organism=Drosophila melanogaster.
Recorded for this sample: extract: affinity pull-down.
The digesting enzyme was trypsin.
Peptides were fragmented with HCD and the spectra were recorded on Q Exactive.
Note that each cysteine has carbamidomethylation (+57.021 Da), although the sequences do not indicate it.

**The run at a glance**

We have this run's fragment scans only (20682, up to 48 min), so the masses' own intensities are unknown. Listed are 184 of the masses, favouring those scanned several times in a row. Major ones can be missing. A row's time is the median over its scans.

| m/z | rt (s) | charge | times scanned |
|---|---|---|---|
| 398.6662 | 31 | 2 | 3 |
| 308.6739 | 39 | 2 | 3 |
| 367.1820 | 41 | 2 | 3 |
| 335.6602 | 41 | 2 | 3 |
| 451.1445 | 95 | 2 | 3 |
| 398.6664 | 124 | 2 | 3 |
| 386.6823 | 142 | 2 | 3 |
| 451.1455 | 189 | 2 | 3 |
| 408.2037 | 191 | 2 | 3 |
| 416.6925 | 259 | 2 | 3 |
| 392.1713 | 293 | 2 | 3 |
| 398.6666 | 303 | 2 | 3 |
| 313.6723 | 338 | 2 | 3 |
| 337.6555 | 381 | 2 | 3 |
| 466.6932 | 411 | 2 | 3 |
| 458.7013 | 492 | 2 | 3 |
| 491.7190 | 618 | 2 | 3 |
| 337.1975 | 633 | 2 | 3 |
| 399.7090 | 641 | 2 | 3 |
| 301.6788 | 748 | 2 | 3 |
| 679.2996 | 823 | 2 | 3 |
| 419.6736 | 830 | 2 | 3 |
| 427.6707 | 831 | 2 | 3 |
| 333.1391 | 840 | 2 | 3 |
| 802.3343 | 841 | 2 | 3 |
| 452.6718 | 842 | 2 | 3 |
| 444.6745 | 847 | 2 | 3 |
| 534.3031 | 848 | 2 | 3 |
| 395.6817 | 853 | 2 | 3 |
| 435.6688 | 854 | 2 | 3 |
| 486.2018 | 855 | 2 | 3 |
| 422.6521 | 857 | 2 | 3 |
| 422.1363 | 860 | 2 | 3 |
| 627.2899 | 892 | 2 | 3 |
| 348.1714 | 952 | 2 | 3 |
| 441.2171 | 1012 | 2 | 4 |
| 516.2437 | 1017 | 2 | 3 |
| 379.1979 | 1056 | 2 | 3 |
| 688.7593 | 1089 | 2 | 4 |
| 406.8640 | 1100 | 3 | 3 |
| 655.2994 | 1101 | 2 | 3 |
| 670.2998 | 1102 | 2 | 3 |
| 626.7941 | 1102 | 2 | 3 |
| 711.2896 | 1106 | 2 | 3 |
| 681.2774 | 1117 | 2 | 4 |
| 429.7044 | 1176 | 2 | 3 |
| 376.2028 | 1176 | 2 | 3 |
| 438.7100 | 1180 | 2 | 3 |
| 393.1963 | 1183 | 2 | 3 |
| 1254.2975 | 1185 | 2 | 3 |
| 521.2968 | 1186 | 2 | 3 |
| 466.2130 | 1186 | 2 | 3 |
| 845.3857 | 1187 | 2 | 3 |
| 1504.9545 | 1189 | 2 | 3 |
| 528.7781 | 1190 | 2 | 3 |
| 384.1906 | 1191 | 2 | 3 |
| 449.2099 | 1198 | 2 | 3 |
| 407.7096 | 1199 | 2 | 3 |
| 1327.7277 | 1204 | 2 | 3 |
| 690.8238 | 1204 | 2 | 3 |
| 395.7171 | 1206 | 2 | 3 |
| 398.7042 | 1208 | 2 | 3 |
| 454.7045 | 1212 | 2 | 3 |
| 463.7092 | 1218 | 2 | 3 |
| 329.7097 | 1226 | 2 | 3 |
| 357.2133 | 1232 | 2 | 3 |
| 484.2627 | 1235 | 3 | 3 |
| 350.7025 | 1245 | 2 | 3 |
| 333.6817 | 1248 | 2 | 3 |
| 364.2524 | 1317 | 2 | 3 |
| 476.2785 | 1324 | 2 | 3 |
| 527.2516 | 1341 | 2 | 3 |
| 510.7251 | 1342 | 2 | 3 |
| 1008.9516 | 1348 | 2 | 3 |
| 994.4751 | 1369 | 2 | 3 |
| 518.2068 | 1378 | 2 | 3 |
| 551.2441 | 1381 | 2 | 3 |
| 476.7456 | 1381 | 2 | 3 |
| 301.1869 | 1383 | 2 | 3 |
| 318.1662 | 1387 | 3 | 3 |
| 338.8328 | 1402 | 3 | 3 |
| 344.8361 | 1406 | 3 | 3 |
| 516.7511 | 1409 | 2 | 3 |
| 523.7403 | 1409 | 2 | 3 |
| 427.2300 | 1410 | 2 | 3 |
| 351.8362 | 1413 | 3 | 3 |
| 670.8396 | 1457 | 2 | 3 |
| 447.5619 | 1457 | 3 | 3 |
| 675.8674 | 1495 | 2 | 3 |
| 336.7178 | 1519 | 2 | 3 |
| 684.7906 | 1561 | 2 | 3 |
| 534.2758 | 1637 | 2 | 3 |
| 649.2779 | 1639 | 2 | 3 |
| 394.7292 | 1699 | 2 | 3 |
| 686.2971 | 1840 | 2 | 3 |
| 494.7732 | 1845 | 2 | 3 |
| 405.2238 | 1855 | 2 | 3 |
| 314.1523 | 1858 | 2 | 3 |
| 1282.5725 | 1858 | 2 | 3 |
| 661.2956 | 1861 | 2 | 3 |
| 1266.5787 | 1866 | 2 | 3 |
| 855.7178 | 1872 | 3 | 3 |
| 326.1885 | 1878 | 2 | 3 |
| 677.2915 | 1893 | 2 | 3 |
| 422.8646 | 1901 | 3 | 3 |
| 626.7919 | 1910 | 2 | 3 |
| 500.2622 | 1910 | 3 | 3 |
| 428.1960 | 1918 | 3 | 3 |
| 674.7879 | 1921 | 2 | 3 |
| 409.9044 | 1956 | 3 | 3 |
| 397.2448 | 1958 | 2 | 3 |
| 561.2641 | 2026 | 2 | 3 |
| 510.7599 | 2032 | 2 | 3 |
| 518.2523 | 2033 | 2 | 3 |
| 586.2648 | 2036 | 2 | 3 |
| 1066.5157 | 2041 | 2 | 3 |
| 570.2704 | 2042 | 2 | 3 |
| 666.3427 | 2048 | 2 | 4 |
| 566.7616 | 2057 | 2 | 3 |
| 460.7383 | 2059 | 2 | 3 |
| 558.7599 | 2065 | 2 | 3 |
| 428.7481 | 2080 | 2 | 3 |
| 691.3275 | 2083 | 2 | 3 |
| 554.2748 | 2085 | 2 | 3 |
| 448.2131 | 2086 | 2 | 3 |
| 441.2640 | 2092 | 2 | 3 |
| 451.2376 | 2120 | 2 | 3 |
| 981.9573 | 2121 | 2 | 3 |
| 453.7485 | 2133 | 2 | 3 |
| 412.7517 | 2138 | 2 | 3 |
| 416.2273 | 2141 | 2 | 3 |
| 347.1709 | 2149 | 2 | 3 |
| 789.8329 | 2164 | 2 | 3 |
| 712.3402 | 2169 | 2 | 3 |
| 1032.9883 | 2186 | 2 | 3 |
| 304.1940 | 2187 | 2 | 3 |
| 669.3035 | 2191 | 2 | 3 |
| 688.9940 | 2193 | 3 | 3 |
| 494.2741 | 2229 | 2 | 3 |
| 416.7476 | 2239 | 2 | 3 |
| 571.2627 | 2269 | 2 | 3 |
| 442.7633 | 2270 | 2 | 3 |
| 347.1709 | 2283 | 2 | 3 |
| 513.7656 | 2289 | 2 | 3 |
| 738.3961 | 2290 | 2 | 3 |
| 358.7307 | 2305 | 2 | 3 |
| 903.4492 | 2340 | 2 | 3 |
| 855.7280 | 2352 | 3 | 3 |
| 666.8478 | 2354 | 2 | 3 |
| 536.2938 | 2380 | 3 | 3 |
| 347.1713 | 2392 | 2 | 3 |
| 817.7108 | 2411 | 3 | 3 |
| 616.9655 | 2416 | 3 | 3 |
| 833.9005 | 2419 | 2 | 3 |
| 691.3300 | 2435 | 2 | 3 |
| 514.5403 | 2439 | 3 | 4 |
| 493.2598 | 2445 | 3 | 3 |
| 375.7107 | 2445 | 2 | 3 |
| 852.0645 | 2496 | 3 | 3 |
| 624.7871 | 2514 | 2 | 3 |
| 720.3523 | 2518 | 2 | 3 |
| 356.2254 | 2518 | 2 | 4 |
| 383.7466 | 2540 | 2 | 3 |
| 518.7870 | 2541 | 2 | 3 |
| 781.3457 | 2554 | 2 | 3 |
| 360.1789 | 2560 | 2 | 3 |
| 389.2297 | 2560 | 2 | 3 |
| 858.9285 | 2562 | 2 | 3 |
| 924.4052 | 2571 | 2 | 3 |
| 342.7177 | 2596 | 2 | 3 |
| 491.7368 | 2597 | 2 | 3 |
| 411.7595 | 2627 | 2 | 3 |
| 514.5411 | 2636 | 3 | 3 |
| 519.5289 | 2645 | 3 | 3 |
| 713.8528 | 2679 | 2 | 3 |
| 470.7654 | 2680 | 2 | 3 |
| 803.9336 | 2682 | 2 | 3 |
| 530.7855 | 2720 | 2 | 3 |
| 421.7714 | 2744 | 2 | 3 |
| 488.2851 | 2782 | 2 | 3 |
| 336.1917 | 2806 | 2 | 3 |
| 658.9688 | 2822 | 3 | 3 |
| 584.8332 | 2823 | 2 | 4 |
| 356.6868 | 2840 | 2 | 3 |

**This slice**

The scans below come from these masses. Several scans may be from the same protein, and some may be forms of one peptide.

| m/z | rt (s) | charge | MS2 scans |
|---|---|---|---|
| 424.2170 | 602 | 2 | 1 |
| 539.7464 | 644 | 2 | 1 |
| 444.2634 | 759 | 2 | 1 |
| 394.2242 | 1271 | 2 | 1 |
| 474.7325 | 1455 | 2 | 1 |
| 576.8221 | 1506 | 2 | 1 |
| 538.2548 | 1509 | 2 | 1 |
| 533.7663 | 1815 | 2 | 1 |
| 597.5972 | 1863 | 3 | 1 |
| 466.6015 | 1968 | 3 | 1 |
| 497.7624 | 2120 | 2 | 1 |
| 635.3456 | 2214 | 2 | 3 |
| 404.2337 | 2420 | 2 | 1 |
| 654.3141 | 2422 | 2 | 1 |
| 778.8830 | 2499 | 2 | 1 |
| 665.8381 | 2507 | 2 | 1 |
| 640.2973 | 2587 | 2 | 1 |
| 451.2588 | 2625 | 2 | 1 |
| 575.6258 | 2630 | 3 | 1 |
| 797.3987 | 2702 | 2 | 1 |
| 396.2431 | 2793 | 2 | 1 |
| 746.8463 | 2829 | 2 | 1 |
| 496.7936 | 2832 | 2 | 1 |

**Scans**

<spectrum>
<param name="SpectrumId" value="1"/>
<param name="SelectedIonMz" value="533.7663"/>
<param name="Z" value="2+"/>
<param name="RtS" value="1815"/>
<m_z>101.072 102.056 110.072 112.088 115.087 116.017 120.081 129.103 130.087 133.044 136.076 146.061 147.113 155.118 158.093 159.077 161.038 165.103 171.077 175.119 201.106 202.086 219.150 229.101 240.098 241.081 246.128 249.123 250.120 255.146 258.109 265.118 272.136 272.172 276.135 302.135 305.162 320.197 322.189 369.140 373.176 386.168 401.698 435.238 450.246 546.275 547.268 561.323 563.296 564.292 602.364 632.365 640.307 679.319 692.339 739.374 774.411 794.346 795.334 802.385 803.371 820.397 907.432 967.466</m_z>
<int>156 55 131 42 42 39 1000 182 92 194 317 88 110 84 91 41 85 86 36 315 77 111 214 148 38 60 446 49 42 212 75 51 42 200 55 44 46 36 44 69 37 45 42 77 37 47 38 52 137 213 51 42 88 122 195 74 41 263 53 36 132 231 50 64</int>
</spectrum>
Ion assignments: 175.119 (y1), 272.172 (y2), 435.238 (y3), 563.296 (y4), 692.339 (y5), 820.397 (y6), 967.466 (y7), 158.093 (y1-NH3), 255.146 (y2-NH3), 802.385 (y6-H2O), 803.371 (y6-NH3), 401.698 (y6-H2O^2), 219.150 (a2), 240.098 (internal-QE-H2O), 258.109 (internal-QE), 276.135 (internal-FQ), 386.168 (internal-QEQ), 101.072 (Imm-Q), 102.056 (Imm-E), 112.088 (Imm-R-NH3), 120.081 (Imm-F), 136.076 (Imm-Y)
Candidate: VFQEQYPR
Confidence: good

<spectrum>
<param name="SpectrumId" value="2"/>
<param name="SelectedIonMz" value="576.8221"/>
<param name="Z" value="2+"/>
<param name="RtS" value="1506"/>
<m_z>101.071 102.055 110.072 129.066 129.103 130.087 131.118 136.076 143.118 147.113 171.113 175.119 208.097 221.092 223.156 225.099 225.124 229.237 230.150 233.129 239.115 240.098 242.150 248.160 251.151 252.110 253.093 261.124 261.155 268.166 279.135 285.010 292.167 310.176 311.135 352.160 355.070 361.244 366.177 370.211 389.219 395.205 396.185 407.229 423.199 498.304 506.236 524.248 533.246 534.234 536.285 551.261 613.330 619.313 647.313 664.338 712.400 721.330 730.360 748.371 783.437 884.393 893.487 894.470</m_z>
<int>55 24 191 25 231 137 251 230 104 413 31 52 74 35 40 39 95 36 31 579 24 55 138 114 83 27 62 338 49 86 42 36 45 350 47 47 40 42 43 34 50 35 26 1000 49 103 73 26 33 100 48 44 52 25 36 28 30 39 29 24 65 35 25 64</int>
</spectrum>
Ion assignments: 147.113 (y1), 248.160 (y2), 361.244 (y3), 498.304 (y4), 613.330 (y5), 712.400 (y6), 783.437 (y7), 242.150 (b2), 370.211 (b3), 129.103 (y1-H2O), 130.087 (y1-NH3), 230.150 (y2-H2O), 893.487 (y8-H2O), 894.470 (y8-NH3), 225.124 (b2-NH3), 352.160 (internal-VDH), 366.177 (internal-DHL), 423.199 (internal-AVDH), 101.071 (Imm-Q), 110.072 (Imm-H)
Candidate: LQQAVDHLTK
Confidence: firm

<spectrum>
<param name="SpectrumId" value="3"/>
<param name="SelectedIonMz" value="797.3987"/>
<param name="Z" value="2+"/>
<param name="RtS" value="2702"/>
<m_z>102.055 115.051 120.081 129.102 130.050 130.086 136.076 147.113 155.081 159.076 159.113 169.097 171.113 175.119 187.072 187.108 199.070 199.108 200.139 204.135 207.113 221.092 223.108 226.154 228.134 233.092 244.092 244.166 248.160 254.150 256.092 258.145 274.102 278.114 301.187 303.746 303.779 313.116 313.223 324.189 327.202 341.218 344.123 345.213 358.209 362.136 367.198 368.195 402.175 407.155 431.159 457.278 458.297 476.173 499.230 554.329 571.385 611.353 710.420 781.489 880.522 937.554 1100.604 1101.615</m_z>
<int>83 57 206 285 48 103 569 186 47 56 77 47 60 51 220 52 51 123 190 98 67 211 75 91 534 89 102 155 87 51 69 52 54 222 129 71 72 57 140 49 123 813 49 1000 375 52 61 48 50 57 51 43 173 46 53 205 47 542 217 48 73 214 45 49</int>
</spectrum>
Ion assignments: 147.113 (y1), 244.166 (y2), 301.187 (y3), 358.209 (y4), 457.278 (y5), 554.329 (y6), 611.353 (y7), 710.420 (y8), 880.522 (y10), 937.554 (y11), 1100.604 (y12), 221.092 (b2), 278.114 (b3), 407.155 (b4), 129.102 (y1-H2O), 130.086 (y1-NH3), 226.154 (y2-H2O), 476.173 (b5-H2O), 228.134 (internal-GGL), 244.092 (internal-GGE), 254.150 (internal-VGP), 256.092 (internal-GES-H2O), 274.102 (internal-GES), 327.202 (internal-GGLV), 102.055 (Imm-E), 136.076 (Imm-Y), 1101.615 (y12 M+1)
Candidate: YGGESYGGLVGPVGGPK
Confidence: firm

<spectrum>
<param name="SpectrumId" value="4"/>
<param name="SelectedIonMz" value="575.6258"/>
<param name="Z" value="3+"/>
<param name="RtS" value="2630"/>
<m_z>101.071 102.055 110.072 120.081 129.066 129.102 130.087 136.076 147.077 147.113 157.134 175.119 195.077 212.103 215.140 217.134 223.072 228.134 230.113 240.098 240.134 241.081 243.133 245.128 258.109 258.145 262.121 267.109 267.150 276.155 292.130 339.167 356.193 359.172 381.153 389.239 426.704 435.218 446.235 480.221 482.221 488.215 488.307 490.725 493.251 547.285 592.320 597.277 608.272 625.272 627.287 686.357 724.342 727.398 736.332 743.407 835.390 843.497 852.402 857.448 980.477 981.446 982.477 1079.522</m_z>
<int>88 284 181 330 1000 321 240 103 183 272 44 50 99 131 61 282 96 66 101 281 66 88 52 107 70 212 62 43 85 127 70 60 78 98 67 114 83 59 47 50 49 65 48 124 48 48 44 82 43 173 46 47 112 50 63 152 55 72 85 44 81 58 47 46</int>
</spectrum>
Ion assignments: 147.113 (y1), 276.155 (y2), 389.239 (y3), 488.307 (y4), 843.497 (y7), 258.109 (b2), 981.446 (b8), 129.102 (y1-H2O), 130.087 (y1-NH3), 258.145 (y2-H2O), 727.398 (y6-NH3), 240.098 (b2-H2O), 241.081 (b2-NH3), 482.221 (b8-H2O^2), 102.055 (a1), 230.113 (a2), 356.193 (internal-VQQ), 359.172 (internal-PFN), 381.153 (internal-NEH), 480.221 (internal-NEHV), 488.215 (internal-PFNE), 493.251 (internal-HVQQ), 625.272 (internal-PFNEH), 724.342 (internal-PFNEHV), 101.071 (Imm-Q), 110.072 (Imm-H), 120.081 (Imm-F)
Candidate: EQPFNEHVQQVLEK
Confidence: firm

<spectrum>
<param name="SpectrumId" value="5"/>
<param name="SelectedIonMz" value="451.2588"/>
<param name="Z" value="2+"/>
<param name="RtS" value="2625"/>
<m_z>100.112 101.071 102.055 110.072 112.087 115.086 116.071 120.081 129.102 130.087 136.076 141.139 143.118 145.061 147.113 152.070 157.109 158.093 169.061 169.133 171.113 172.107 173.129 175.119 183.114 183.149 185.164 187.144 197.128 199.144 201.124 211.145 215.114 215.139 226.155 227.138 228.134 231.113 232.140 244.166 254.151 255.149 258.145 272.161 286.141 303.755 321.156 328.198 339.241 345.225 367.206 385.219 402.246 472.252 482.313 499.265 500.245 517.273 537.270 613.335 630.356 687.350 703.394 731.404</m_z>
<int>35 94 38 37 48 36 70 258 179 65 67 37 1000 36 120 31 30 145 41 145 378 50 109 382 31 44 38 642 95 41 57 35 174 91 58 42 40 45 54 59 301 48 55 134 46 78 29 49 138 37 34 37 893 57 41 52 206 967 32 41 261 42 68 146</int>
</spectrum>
Ion assignments: 175.119 (y1), 232.140 (y2), 345.225 (y3), 402.246 (y4), 517.273 (y5), 630.356 (y6), 731.404 (y7), 171.113 (b2), 272.161 (b3), 157.109 (y1-H2O), 158.093 (y1-NH3), 215.114 (y2-NH3), 328.198 (y3-NH3), 385.219 (y4-NH3), 500.245 (y5-NH3), 613.335 (y6-NH3), 254.151 (b3-H2O), 143.118 (a2), 244.166 (a3), 187.144 (internal-LT-CO), 197.128 (internal-LT-H2O), 215.139 (internal-LT), 228.134 (internal-GLG), 286.141 (internal-LN(+0.98)G), 112.087 (Imm-R-NH3)
Candidate: GLTLN(+0.98)GLGR
Confidence: firm

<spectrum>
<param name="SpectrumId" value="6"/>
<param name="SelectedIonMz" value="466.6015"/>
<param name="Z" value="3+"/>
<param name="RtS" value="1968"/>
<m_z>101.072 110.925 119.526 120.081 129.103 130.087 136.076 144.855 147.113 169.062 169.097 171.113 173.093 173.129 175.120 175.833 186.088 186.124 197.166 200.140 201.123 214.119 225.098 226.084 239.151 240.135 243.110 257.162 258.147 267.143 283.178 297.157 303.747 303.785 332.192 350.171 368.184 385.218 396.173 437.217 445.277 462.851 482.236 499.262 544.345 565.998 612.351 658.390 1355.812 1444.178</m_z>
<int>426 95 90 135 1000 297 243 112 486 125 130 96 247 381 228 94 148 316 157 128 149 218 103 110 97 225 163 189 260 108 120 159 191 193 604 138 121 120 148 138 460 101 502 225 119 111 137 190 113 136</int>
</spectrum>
Ion assignments: 147.113 (y1), 332.192 (y3), 445.277 (y4), 544.345 (y5), 658.390 (y6), 257.162 (b2), 385.218 (b3), 499.262 (b4), 612.351 (b5), 129.103 (y1-H2O), 130.087 (y1-NH3), 258.147 (y2-NH3), 239.151 (b2-H2O), 240.135 (b2-NH3), 482.236 (b4-NH3), 101.072 (Imm-Q)
Candidate: KQQNIQNVLGQK
Confidence: firm

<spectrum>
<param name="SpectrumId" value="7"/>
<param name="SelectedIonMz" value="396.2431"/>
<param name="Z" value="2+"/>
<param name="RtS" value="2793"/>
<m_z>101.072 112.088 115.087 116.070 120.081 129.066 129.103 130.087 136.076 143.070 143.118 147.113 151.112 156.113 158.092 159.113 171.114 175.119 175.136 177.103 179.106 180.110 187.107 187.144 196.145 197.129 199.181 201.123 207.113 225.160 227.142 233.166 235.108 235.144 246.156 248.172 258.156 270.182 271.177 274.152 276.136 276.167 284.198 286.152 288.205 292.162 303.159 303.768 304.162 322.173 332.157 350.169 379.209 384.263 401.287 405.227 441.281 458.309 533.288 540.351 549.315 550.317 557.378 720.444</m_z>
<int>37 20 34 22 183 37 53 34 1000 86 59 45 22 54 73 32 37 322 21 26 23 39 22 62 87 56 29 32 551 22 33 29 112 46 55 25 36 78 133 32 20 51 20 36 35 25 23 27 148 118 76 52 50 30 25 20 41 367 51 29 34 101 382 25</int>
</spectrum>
Ion assignments: 175.119 (y1), 288.205 (y2), 401.287 (y3), 458.309 (y4), 557.378 (y5), 720.444 (y6), 235.108 (b2), 158.092 (y1-NH3), 271.177 (y2-NH3), 384.263 (y3-NH3), 441.281 (y4-NH3), 540.351 (y5-NH3), 207.113 (a2), 143.118 (internal-GL-CO), 171.114 (internal-GL), 270.182 (internal-VGL), 284.198 (internal-GLL), 112.088 (Imm-R-NH3), 136.076 (Imm-Y)
Candidate: AYVGLLR
Confidence: firm

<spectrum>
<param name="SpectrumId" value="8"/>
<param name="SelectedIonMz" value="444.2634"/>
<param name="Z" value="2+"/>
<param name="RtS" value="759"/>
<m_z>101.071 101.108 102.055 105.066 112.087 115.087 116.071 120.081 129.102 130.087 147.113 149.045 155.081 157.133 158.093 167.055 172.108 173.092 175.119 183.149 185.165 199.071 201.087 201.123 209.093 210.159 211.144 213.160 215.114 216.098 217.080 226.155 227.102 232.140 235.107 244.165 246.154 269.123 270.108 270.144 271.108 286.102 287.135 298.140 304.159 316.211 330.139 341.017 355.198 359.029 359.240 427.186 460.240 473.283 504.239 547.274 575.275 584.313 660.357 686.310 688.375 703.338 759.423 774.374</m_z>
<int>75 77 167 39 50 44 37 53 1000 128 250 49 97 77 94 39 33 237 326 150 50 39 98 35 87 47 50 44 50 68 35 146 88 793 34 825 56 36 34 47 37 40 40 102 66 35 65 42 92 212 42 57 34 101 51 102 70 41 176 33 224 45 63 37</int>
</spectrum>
Ion assignments: 147.113 (y1), 244.165 (y2), 460.240 (y4), 547.274 (y5), 660.357 (y6), 759.423 (y7), 129.102 (y1-H2O), 130.087 (y1-NH3), 226.155 (y2-H2O), 355.198 (y3-H2O), 210.159 (b2-H2O), 211.144 (b2-NH3), 101.108 (a1), 102.055 (Imm-E)
Candidate: KVISSEPK
Confidence: firm

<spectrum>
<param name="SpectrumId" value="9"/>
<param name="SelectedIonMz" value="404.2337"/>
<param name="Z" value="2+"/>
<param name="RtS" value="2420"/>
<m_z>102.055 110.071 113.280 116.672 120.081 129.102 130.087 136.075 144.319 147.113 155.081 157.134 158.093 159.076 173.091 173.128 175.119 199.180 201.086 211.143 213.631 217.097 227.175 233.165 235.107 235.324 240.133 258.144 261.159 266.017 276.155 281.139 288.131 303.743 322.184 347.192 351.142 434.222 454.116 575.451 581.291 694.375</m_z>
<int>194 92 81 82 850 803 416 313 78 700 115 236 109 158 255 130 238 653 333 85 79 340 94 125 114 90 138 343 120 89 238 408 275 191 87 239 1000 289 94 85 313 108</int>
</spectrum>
Ion assignments: 147.113 (y1), 276.155 (y2), 347.192 (y3), 434.222 (y4), 581.291 (y5), 694.375 (y6), 227.175 (b2), 129.102 (y1-H2O), 130.087 (y1-NH3), 258.144 (y2-H2O), 199.180 (a2), 102.055 (Imm-E), 120.081 (Imm-F)
Candidate: ILFSAEK
Confidence: firm

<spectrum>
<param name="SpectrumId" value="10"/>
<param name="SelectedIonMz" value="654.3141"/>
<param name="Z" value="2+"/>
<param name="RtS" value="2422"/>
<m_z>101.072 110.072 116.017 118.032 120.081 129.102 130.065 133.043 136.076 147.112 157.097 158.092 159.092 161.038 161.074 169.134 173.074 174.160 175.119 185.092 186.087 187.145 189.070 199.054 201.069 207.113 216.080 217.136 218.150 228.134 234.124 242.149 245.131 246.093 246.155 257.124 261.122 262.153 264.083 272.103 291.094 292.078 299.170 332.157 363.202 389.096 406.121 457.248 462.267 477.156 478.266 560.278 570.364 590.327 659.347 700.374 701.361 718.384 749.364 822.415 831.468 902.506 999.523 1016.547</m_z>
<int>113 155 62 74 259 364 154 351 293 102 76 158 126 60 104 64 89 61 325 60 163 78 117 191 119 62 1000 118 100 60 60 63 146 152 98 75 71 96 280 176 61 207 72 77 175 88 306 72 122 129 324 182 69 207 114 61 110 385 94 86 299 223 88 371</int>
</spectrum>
Ion assignments: 175.119 (y1), 262.153 (y2), 363.202 (y3), 462.267 (y4), 590.327 (y5), 718.384 (y6), 831.468 (y7), 902.506 (y8), 1016.547 (y9), 292.078 (b2), 406.121 (b3), 477.156 (b4), 158.092 (y1-NH3), 700.374 (y6-H2O), 701.361 (y6-NH3), 999.523 (y9-NH3), 389.096 (b3-NH3), 133.043 (a1), 264.083 (a2), 299.170 (internal-NAL), 101.072 (Imm-Q)
Candidate: CMNALQQVTSR
Confidence: firm

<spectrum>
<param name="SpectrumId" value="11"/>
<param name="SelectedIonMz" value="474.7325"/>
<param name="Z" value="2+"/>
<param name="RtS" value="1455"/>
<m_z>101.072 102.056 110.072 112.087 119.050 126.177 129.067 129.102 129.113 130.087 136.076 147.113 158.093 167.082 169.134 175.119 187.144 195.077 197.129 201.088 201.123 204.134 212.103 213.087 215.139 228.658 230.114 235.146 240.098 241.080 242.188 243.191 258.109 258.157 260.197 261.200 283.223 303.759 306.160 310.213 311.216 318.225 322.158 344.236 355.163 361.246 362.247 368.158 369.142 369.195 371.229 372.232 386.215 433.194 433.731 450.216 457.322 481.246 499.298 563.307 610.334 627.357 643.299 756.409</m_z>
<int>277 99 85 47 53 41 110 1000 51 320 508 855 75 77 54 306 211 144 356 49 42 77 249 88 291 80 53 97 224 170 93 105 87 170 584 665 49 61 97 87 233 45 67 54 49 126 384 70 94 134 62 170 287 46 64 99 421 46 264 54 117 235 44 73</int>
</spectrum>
Ion assignments: 175.119 (y1), 322.158 (y2), 450.216 (y3), 563.307 (y4), 258.109 (b2), 158.093 (y1-NH3), 258.157 (y2-CH4SO), 386.215 (y3-CH4SO), 433.194 (y3-NH3), 756.409 (y6-CH4SO), 240.098 (b2-H2O), 241.080 (b2-NH3), 368.158 (b3-H2O), 369.142 (b3-NH3), 481.246 (b4-H2O), 101.072 (a1), 230.114 (a2), 102.056 (Imm-E), 112.087 (Imm-R-NH3), 129.113 (Imm-R)
Candidate: QEQLQM(+15.99)R
Confidence: good

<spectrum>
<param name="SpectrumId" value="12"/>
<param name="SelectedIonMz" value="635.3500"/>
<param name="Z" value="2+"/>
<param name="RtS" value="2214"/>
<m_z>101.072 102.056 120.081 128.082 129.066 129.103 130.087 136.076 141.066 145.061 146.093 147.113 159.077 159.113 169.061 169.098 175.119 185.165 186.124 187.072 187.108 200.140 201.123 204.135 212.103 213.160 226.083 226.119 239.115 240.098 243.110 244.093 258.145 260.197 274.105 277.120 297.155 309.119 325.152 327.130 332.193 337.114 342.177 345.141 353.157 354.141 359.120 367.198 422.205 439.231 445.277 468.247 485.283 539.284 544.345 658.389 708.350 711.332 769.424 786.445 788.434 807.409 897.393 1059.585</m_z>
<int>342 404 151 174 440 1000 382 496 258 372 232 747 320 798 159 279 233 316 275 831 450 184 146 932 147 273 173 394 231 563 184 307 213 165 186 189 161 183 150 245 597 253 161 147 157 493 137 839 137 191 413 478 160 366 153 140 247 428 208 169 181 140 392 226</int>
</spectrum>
Relative to scan 6, this peptide measures about 128.10 Da lighter. Shared peaks include that scan's y1, y3, y4, y5 and y6.
Ion assignments: 147.113 (y1), 332.193 (y3), 445.277 (y4), 544.345 (y5), 658.389 (y6), 786.445 (y7), 129.103 (y1-H2O), 130.087 (y1-NH3), 258.145 (y2-NH3), 769.424 (y7-NH3), 239.115 (b2-H2O), 240.098 (b2-NH3), 353.157 (b3-H2O), 354.141 (b3-NH3), 807.409 (b7-H2O), 101.072 (a1), 342.177 (internal-QNV)
Candidate: QQNIQNVLGQK
Confidence: firm

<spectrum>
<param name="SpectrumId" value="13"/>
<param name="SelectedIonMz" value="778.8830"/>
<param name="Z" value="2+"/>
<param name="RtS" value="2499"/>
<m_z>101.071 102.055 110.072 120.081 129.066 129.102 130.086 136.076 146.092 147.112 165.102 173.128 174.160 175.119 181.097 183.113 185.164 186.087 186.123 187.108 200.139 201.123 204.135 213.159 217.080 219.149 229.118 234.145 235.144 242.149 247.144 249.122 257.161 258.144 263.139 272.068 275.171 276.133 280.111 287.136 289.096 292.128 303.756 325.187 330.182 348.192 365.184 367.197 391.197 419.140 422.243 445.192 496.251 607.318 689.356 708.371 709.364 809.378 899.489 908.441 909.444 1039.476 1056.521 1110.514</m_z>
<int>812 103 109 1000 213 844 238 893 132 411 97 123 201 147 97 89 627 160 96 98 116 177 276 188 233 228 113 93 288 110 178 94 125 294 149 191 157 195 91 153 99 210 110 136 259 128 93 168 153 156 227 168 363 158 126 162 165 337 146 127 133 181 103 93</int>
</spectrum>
Ion assignments: 175.119 (y1), 496.251 (y4), 809.378 (y7), 1039.476 (y9), 1110.514 (y10), 247.144 (b2), 348.192 (b3), 330.182 (b3-H2O), 219.149 (a2), 102.055 (Imm-E), 120.081 (Imm-F), 136.076 (Imm-Y)
Candidate: VFTVATEPTDGYTR
Confidence: good
Apparently also in the isolation window: VIQCFAETGQFQK [z=2] - 147.112 (y1), 213.159 (b2), 275.171 (y2), 422.243 (y3), 607.318 (y5), 708.371 (y6), 908.441 (y8)

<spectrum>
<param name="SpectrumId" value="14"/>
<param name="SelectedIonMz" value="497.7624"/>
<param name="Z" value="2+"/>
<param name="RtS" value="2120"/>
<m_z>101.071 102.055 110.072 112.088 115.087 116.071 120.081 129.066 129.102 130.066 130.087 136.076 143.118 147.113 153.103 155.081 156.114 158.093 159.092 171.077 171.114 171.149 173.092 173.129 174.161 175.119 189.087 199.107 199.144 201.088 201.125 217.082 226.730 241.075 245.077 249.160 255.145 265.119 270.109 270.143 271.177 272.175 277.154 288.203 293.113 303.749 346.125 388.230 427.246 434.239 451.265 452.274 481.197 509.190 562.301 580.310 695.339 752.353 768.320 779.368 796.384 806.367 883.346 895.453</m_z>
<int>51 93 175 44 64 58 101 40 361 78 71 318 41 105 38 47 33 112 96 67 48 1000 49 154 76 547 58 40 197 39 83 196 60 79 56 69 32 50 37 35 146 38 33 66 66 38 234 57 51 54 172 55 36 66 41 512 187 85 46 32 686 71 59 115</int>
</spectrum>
Ion assignments: 175.119 (y1), 288.203 (y2), 451.265 (y3), 580.310 (y4), 695.339 (y5), 796.384 (y6), 895.453 (y7), 199.144 (b2), 158.093 (y1-NH3), 271.177 (y2-NH3), 434.239 (y3-NH3), 562.301 (y4-H2O), 171.149 (a2), 173.129 (internal-VT-CO), 189.087 (internal-TD-CO), 201.125 (internal-VT), 217.082 (internal-TD), 245.077 (internal-DE), 249.160 (internal-YL-CO), 265.119 (internal-EY-CO), 277.154 (internal-YL), 293.113 (internal-EY), 346.125 (internal-TDE), 509.190 (internal-TDEY), 102.055 (Imm-E), 112.088 (Imm-R-NH3), 136.076 (Imm-Y)
Candidate: VVTDEYLR
Confidence: firm

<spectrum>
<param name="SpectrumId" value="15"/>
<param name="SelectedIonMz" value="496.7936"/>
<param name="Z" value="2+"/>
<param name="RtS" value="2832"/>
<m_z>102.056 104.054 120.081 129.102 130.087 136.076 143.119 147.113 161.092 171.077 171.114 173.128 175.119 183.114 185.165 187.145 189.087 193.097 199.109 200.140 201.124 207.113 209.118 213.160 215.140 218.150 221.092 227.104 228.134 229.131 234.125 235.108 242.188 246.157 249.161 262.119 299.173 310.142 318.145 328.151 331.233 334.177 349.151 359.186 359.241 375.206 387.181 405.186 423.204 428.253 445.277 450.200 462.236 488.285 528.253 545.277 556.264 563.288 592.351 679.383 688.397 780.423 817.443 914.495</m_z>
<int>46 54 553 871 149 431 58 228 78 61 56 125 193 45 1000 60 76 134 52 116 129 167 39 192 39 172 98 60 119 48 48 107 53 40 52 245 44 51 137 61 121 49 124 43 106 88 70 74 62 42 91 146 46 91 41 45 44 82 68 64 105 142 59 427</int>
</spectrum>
Ion assignments: 147.113 (y1), 218.150 (y2), 331.233 (y3), 445.277 (y4), 592.351 (y5), 679.383 (y6), 780.423 (y7), 213.160 (b2), 129.102 (y1-H2O), 130.087 (y1-NH3), 200.140 (y2-H2O), 201.124 (y2-NH3), 428.253 (y4-NH3), 185.165 (a2), 488.285 (p-NH3^2), 299.173 (internal-NLA), 349.151 (internal-SFN), 450.200 (internal-TSFN), 462.236 (internal-SFNL), 120.081 (Imm-F)
Candidate: LVTSFNLAK
Confidence: firm

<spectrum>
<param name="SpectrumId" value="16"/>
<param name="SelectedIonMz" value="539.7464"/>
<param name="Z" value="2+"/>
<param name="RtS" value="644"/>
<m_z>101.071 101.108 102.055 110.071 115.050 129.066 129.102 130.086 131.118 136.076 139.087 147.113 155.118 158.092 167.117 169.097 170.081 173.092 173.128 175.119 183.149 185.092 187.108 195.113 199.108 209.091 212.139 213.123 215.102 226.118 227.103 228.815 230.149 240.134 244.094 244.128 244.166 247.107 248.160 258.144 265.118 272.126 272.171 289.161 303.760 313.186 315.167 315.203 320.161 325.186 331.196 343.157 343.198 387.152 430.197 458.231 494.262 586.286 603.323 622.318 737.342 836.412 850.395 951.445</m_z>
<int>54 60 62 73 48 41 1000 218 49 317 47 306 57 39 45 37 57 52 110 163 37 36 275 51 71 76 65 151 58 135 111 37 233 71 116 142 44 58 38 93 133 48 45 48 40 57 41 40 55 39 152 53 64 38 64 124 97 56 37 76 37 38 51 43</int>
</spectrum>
Ion assignments: nothing assigned
Candidate: no peptide assigned

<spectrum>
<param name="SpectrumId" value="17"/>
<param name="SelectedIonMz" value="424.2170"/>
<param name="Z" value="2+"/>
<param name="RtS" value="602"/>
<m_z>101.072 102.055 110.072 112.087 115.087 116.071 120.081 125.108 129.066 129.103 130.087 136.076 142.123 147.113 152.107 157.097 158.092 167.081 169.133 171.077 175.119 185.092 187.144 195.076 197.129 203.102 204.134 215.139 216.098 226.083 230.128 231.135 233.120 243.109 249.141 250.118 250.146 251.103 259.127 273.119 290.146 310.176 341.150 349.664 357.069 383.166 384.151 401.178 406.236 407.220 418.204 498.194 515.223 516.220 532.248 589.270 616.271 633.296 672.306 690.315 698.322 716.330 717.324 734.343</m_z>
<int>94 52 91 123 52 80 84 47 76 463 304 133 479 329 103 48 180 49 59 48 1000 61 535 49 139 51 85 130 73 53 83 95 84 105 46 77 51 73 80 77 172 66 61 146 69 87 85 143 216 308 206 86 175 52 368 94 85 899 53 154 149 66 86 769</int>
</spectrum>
Ion assignments: 175.119 (y1), 290.146 (y2), 418.204 (y3), 532.248 (y4), 633.296 (y5), 734.343 (y6), 215.139 (b2), 158.092 (y1-NH3), 273.119 (y2-NH3), 401.178 (y3-NH3), 515.223 (y4-NH3), 616.271 (y5-NH3), 716.330 (y6-H2O), 197.129 (b2-H2O), 187.144 (a2), 185.092 (internal-TT-H2O), 203.102 (internal-TT), 216.098 (internal-TN), 243.109 (internal-NQ), 101.072 (Imm-Q), 112.087 (Imm-R-NH3)
Candidate: ITTNQDR
Confidence: firm

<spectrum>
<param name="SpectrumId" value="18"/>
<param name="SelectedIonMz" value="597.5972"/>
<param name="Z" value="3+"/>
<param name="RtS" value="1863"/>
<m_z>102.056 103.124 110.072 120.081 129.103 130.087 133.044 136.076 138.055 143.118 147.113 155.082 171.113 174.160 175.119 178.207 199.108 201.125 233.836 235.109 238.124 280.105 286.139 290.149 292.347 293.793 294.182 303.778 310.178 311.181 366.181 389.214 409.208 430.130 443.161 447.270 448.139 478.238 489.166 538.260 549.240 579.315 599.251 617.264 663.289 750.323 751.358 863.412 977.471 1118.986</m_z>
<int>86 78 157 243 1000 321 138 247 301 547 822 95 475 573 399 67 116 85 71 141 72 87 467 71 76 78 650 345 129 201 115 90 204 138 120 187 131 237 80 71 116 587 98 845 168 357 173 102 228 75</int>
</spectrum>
Ion assignments: 175.119 (y1), 290.149 (y2), 389.214 (y3), 549.240 (y4), 663.289 (y5), 750.323 (y6), 863.412 (y7), 366.181 (b3), 538.260 (b5), 201.125 (a2), 102.056 (Imm-E), 110.072 (Imm-H), 133.044 (Imm-C(cam))
Candidate: LDHATETCLSNCVDR
Confidence: good

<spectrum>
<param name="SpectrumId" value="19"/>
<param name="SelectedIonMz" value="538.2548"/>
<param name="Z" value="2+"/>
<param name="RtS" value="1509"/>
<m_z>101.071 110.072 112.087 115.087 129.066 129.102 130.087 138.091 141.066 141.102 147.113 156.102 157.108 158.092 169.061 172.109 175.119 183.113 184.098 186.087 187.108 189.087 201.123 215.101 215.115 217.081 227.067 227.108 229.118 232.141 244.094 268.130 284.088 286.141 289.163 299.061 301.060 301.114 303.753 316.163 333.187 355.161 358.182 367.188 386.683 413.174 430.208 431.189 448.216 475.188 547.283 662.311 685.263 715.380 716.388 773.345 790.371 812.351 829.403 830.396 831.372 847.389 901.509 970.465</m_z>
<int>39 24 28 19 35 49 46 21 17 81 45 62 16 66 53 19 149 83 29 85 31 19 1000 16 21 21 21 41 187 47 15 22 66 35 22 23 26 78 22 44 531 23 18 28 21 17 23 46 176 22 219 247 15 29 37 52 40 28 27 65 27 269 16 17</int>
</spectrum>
Ion assignments: 175.119 (y1), 232.141 (y2), 333.187 (y3), 448.216 (y4), 547.283 (y5), 662.311 (y6), 790.371 (y7), 847.389 (y8), 229.118 (b2), 286.141 (b3), 157.108 (y1-H2O), 158.092 (y1-NH3), 215.115 (y2-NH3), 316.163 (y3-NH3), 430.208 (y4-H2O), 431.189 (y4-NH3), 773.345 (y7-NH3), 386.683 (y7-H2O^2), 268.130 (b3-H2O), 201.123 (a2), 186.087 (internal-GQ), 187.108 (internal-DV-CO), 189.087 (internal-DT-CO), 215.101 (internal-DV), 217.081 (internal-DT), 244.094 (internal-QD), 301.114 (internal-GQD), 101.071 (Imm-Q), 112.087 (Imm-R-NH3)
Candidate: DLGQDVDTGR
Confidence: firm

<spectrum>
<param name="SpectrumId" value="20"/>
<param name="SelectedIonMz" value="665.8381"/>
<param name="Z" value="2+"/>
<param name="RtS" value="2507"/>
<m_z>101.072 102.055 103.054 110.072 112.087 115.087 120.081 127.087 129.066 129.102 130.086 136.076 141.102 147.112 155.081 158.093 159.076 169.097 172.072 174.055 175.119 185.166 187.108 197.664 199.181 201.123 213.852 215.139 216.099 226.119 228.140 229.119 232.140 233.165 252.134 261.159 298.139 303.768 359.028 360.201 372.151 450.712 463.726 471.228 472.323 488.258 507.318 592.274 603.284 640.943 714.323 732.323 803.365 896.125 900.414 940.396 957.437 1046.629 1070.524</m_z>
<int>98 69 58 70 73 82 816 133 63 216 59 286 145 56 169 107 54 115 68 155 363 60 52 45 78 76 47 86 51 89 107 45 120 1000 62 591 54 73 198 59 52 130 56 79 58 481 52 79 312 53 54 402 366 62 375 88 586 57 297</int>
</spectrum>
Ion assignments: 175.119 (y1), 232.140 (y2), 360.201 (y3), 488.258 (y4), 603.284 (y5), 732.323 (y6), 803.365 (y7), 900.414 (y8), 450.712 (y8^2), 957.437 (y9), 1070.524 (y10), 261.159 (b2), 158.093 (y1-NH3), 471.228 (y4-NH3), 714.323 (y6-H2O), 233.165 (a2), 127.087 (internal-GP-CO), 141.102 (internal-PA-CO), 155.081 (internal-GP), 169.097 (internal-PA), 226.119 (internal-GPA), 298.139 (internal-PAE), 372.151 (internal-DQQ), 101.072 (Imm-Q), 102.055 (Imm-E), 112.087 (Imm-R-NH3), 120.081 (Imm-F)
Candidate: IFLGPAEDQQGR
Confidence: firm

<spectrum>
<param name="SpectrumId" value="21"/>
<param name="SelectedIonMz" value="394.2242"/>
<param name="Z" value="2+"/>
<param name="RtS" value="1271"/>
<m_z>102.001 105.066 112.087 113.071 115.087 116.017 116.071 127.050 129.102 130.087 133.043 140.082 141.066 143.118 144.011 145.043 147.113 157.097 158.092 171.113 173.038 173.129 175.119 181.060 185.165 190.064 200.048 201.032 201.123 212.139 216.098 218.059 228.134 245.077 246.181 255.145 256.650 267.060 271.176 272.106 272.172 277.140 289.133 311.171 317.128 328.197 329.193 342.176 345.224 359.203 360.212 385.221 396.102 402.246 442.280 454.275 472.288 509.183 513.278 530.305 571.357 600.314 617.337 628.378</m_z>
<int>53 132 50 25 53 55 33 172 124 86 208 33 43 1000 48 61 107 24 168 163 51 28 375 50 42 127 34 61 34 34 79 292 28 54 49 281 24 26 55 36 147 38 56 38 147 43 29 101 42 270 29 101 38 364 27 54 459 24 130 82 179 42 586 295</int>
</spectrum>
Ion assignments: 175.119 (y1), 345.224 (y3), 402.246 (y4), 530.305 (y5), 617.337 (y6), 171.113 (b2), 158.092 (y1-NH3), 271.176 (y2-NH3), 328.197 (y3-NH3), 513.278 (y5-NH3), 600.314 (y6-NH3), 143.118 (a2), 385.221 (p-H2O^2), 173.129 (internal-IS-CO), 201.123 (internal-IS), 216.098 (internal-SQ), 228.134 (internal-GGL), 112.087 (Imm-R-NH3)
Candidate: GISQGGLR
Confidence: firm

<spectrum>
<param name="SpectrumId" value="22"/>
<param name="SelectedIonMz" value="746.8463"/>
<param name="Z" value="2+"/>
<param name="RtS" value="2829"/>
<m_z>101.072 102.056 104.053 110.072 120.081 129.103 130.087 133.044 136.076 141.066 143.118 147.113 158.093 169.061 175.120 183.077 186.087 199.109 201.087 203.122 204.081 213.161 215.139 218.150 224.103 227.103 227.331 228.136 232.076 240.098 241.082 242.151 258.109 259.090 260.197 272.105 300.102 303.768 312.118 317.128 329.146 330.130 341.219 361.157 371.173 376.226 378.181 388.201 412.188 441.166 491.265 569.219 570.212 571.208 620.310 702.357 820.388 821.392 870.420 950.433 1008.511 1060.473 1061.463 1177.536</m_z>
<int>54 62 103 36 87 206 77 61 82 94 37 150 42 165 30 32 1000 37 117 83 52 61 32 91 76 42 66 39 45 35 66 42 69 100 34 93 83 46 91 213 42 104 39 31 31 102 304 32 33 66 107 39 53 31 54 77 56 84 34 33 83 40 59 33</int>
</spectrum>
Ion assignments: 147.113 (y1), 218.150 (y2), 378.181 (y3), 491.265 (y4), 620.310 (y5), 820.388 (y7), 186.087 (b2), 317.128 (b3), 129.103 (y1-H2O), 130.087 (y1-NH3), 361.157 (y3-NH3), 169.061 (b2-NH3), 300.102 (b3-NH3), 158.093 (a2), 183.077 (internal-EA-H2O), 201.087 (internal-EA), 204.081 (internal-CA-CO), 228.136 (internal-VQ), 232.076 (internal-CA), 240.098 (internal-QE-H2O), 258.109 (internal-QE), 312.118 (internal-EAE-H2O), 329.146 (internal-QEA), 330.130 (internal-EAE), 101.072 (Imm-Q), 102.056 (Imm-E), 104.053 (Imm-M), 133.044 (Imm-C(cam))
Candidate: ANMVQEAEEICAK
Confidence: good

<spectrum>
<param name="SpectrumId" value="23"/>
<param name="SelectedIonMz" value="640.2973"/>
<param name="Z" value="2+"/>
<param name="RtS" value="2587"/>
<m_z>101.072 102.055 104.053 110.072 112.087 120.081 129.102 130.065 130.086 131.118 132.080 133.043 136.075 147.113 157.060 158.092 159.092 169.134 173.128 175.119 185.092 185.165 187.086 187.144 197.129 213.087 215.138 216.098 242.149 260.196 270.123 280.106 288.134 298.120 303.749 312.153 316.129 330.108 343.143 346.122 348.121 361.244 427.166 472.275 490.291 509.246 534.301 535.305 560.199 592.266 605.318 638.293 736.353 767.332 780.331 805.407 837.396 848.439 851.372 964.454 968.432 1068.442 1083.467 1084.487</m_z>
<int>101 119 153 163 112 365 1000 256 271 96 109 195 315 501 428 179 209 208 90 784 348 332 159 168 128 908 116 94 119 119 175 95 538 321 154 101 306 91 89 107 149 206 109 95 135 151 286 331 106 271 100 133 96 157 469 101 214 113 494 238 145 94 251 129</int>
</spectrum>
Ion assignments: 147.113 (y1), 260.196 (y2), 361.244 (y3), 490.291 (y4), 605.318 (y5), 736.353 (y6), 837.396 (y7), 968.432 (y8), 1083.467 (y9), 197.129 (b2), 312.153 (b3), 129.102 (y1-H2O), 130.086 (y1-NH3), 472.275 (y4-H2O), 169.134 (a2), 102.055 (Imm-E), 104.053 (Imm-M)
Candidate: VPDMTMDETLK
Confidence: firm

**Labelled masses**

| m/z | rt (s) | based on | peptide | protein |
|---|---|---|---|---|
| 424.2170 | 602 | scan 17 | ITTNQDR | Fbp1 |
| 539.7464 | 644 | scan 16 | unlabelled | - |
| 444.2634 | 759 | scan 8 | KVISSEPK | IP19519p (B3DMQ9) |
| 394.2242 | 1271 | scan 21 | GISQGGLR | Fbp1 |
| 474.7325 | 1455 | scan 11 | QEQLQM(+15.99)R | Fbp1 |
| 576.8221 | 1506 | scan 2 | LQQAVDHLTK | Naa15-16 |
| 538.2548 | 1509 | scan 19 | DLGQDVDTGR | Fbp1 |
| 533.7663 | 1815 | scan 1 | VFQEQYPR | Naa15-16 |
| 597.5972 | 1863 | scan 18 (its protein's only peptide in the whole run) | LDHATETCLSNCVDR | Tim8 (rests on one peptide) |
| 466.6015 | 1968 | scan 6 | KQQNIQNVLGQK | Fbp1 |
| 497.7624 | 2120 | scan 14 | VVTDEYLR | Naa15-16 |
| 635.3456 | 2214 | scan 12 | QQNIQNVLGQK | Fbp1 |
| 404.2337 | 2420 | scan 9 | ILFSAEK | Plod |
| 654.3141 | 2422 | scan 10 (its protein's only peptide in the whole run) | CMNALQQVTSR | Gfat2 (rests on one peptide) |
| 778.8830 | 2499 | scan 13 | VFTVATEPTDGYTR | Plod |
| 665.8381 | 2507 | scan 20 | IFLGPAEDQQGR | Fbp1 |
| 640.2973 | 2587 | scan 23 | VPDMTMDETLK | Non1 |
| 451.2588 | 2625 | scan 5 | GLTLN(+0.98)GLGR | Naa15-16 |
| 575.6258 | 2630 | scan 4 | EQPFNEHVQQVLEK | Naa15-16 |
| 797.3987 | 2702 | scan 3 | YGGESYGGLVGPVGGPK | IP19519p (B3DMQ9) |
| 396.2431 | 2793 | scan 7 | AYVGLLR | Naa15-16 |
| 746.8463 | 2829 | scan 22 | ANMVQEAEEICAK | Naa15-16 |
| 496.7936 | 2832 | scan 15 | LVTSFNLAK | Naa15-16 |

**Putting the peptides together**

- Scans 1, 2, 4, 5, 7, 14, 15 and 22: 8 peptides of N(Alpha)-acetyltransferase 15/16, isoform A (Naa15-16, Q9VWI2). These scans cover residues 54-62, 206-215, 282-289, 308-315, 458-470, 540-546, 730-743 and 793-801 of its 890 residues.
- Scans 3 and 8: 2 peptides of IP19519p (CG13114-RB, B3DMQ9). These scans cover residues 109-116 and 148-164 of its 426 residues.
- Scans 6, 11, 12, 17, 19, 20 and 21: 7 peptides of Fat-body protein 1 (Fbp1, Q04691). These scans cover residues 20-26, 228-239, 314-323, 383-390, 783-789 and 857-868 of its 1029 residues.
- Scans 9 and 13: 2 peptides of Procollagen-lysine,2-oxoglutarate 5-dioxygenase (Plod, Q9VTH0). These scans cover residues 31-44 and 125-131 of its 721 residues.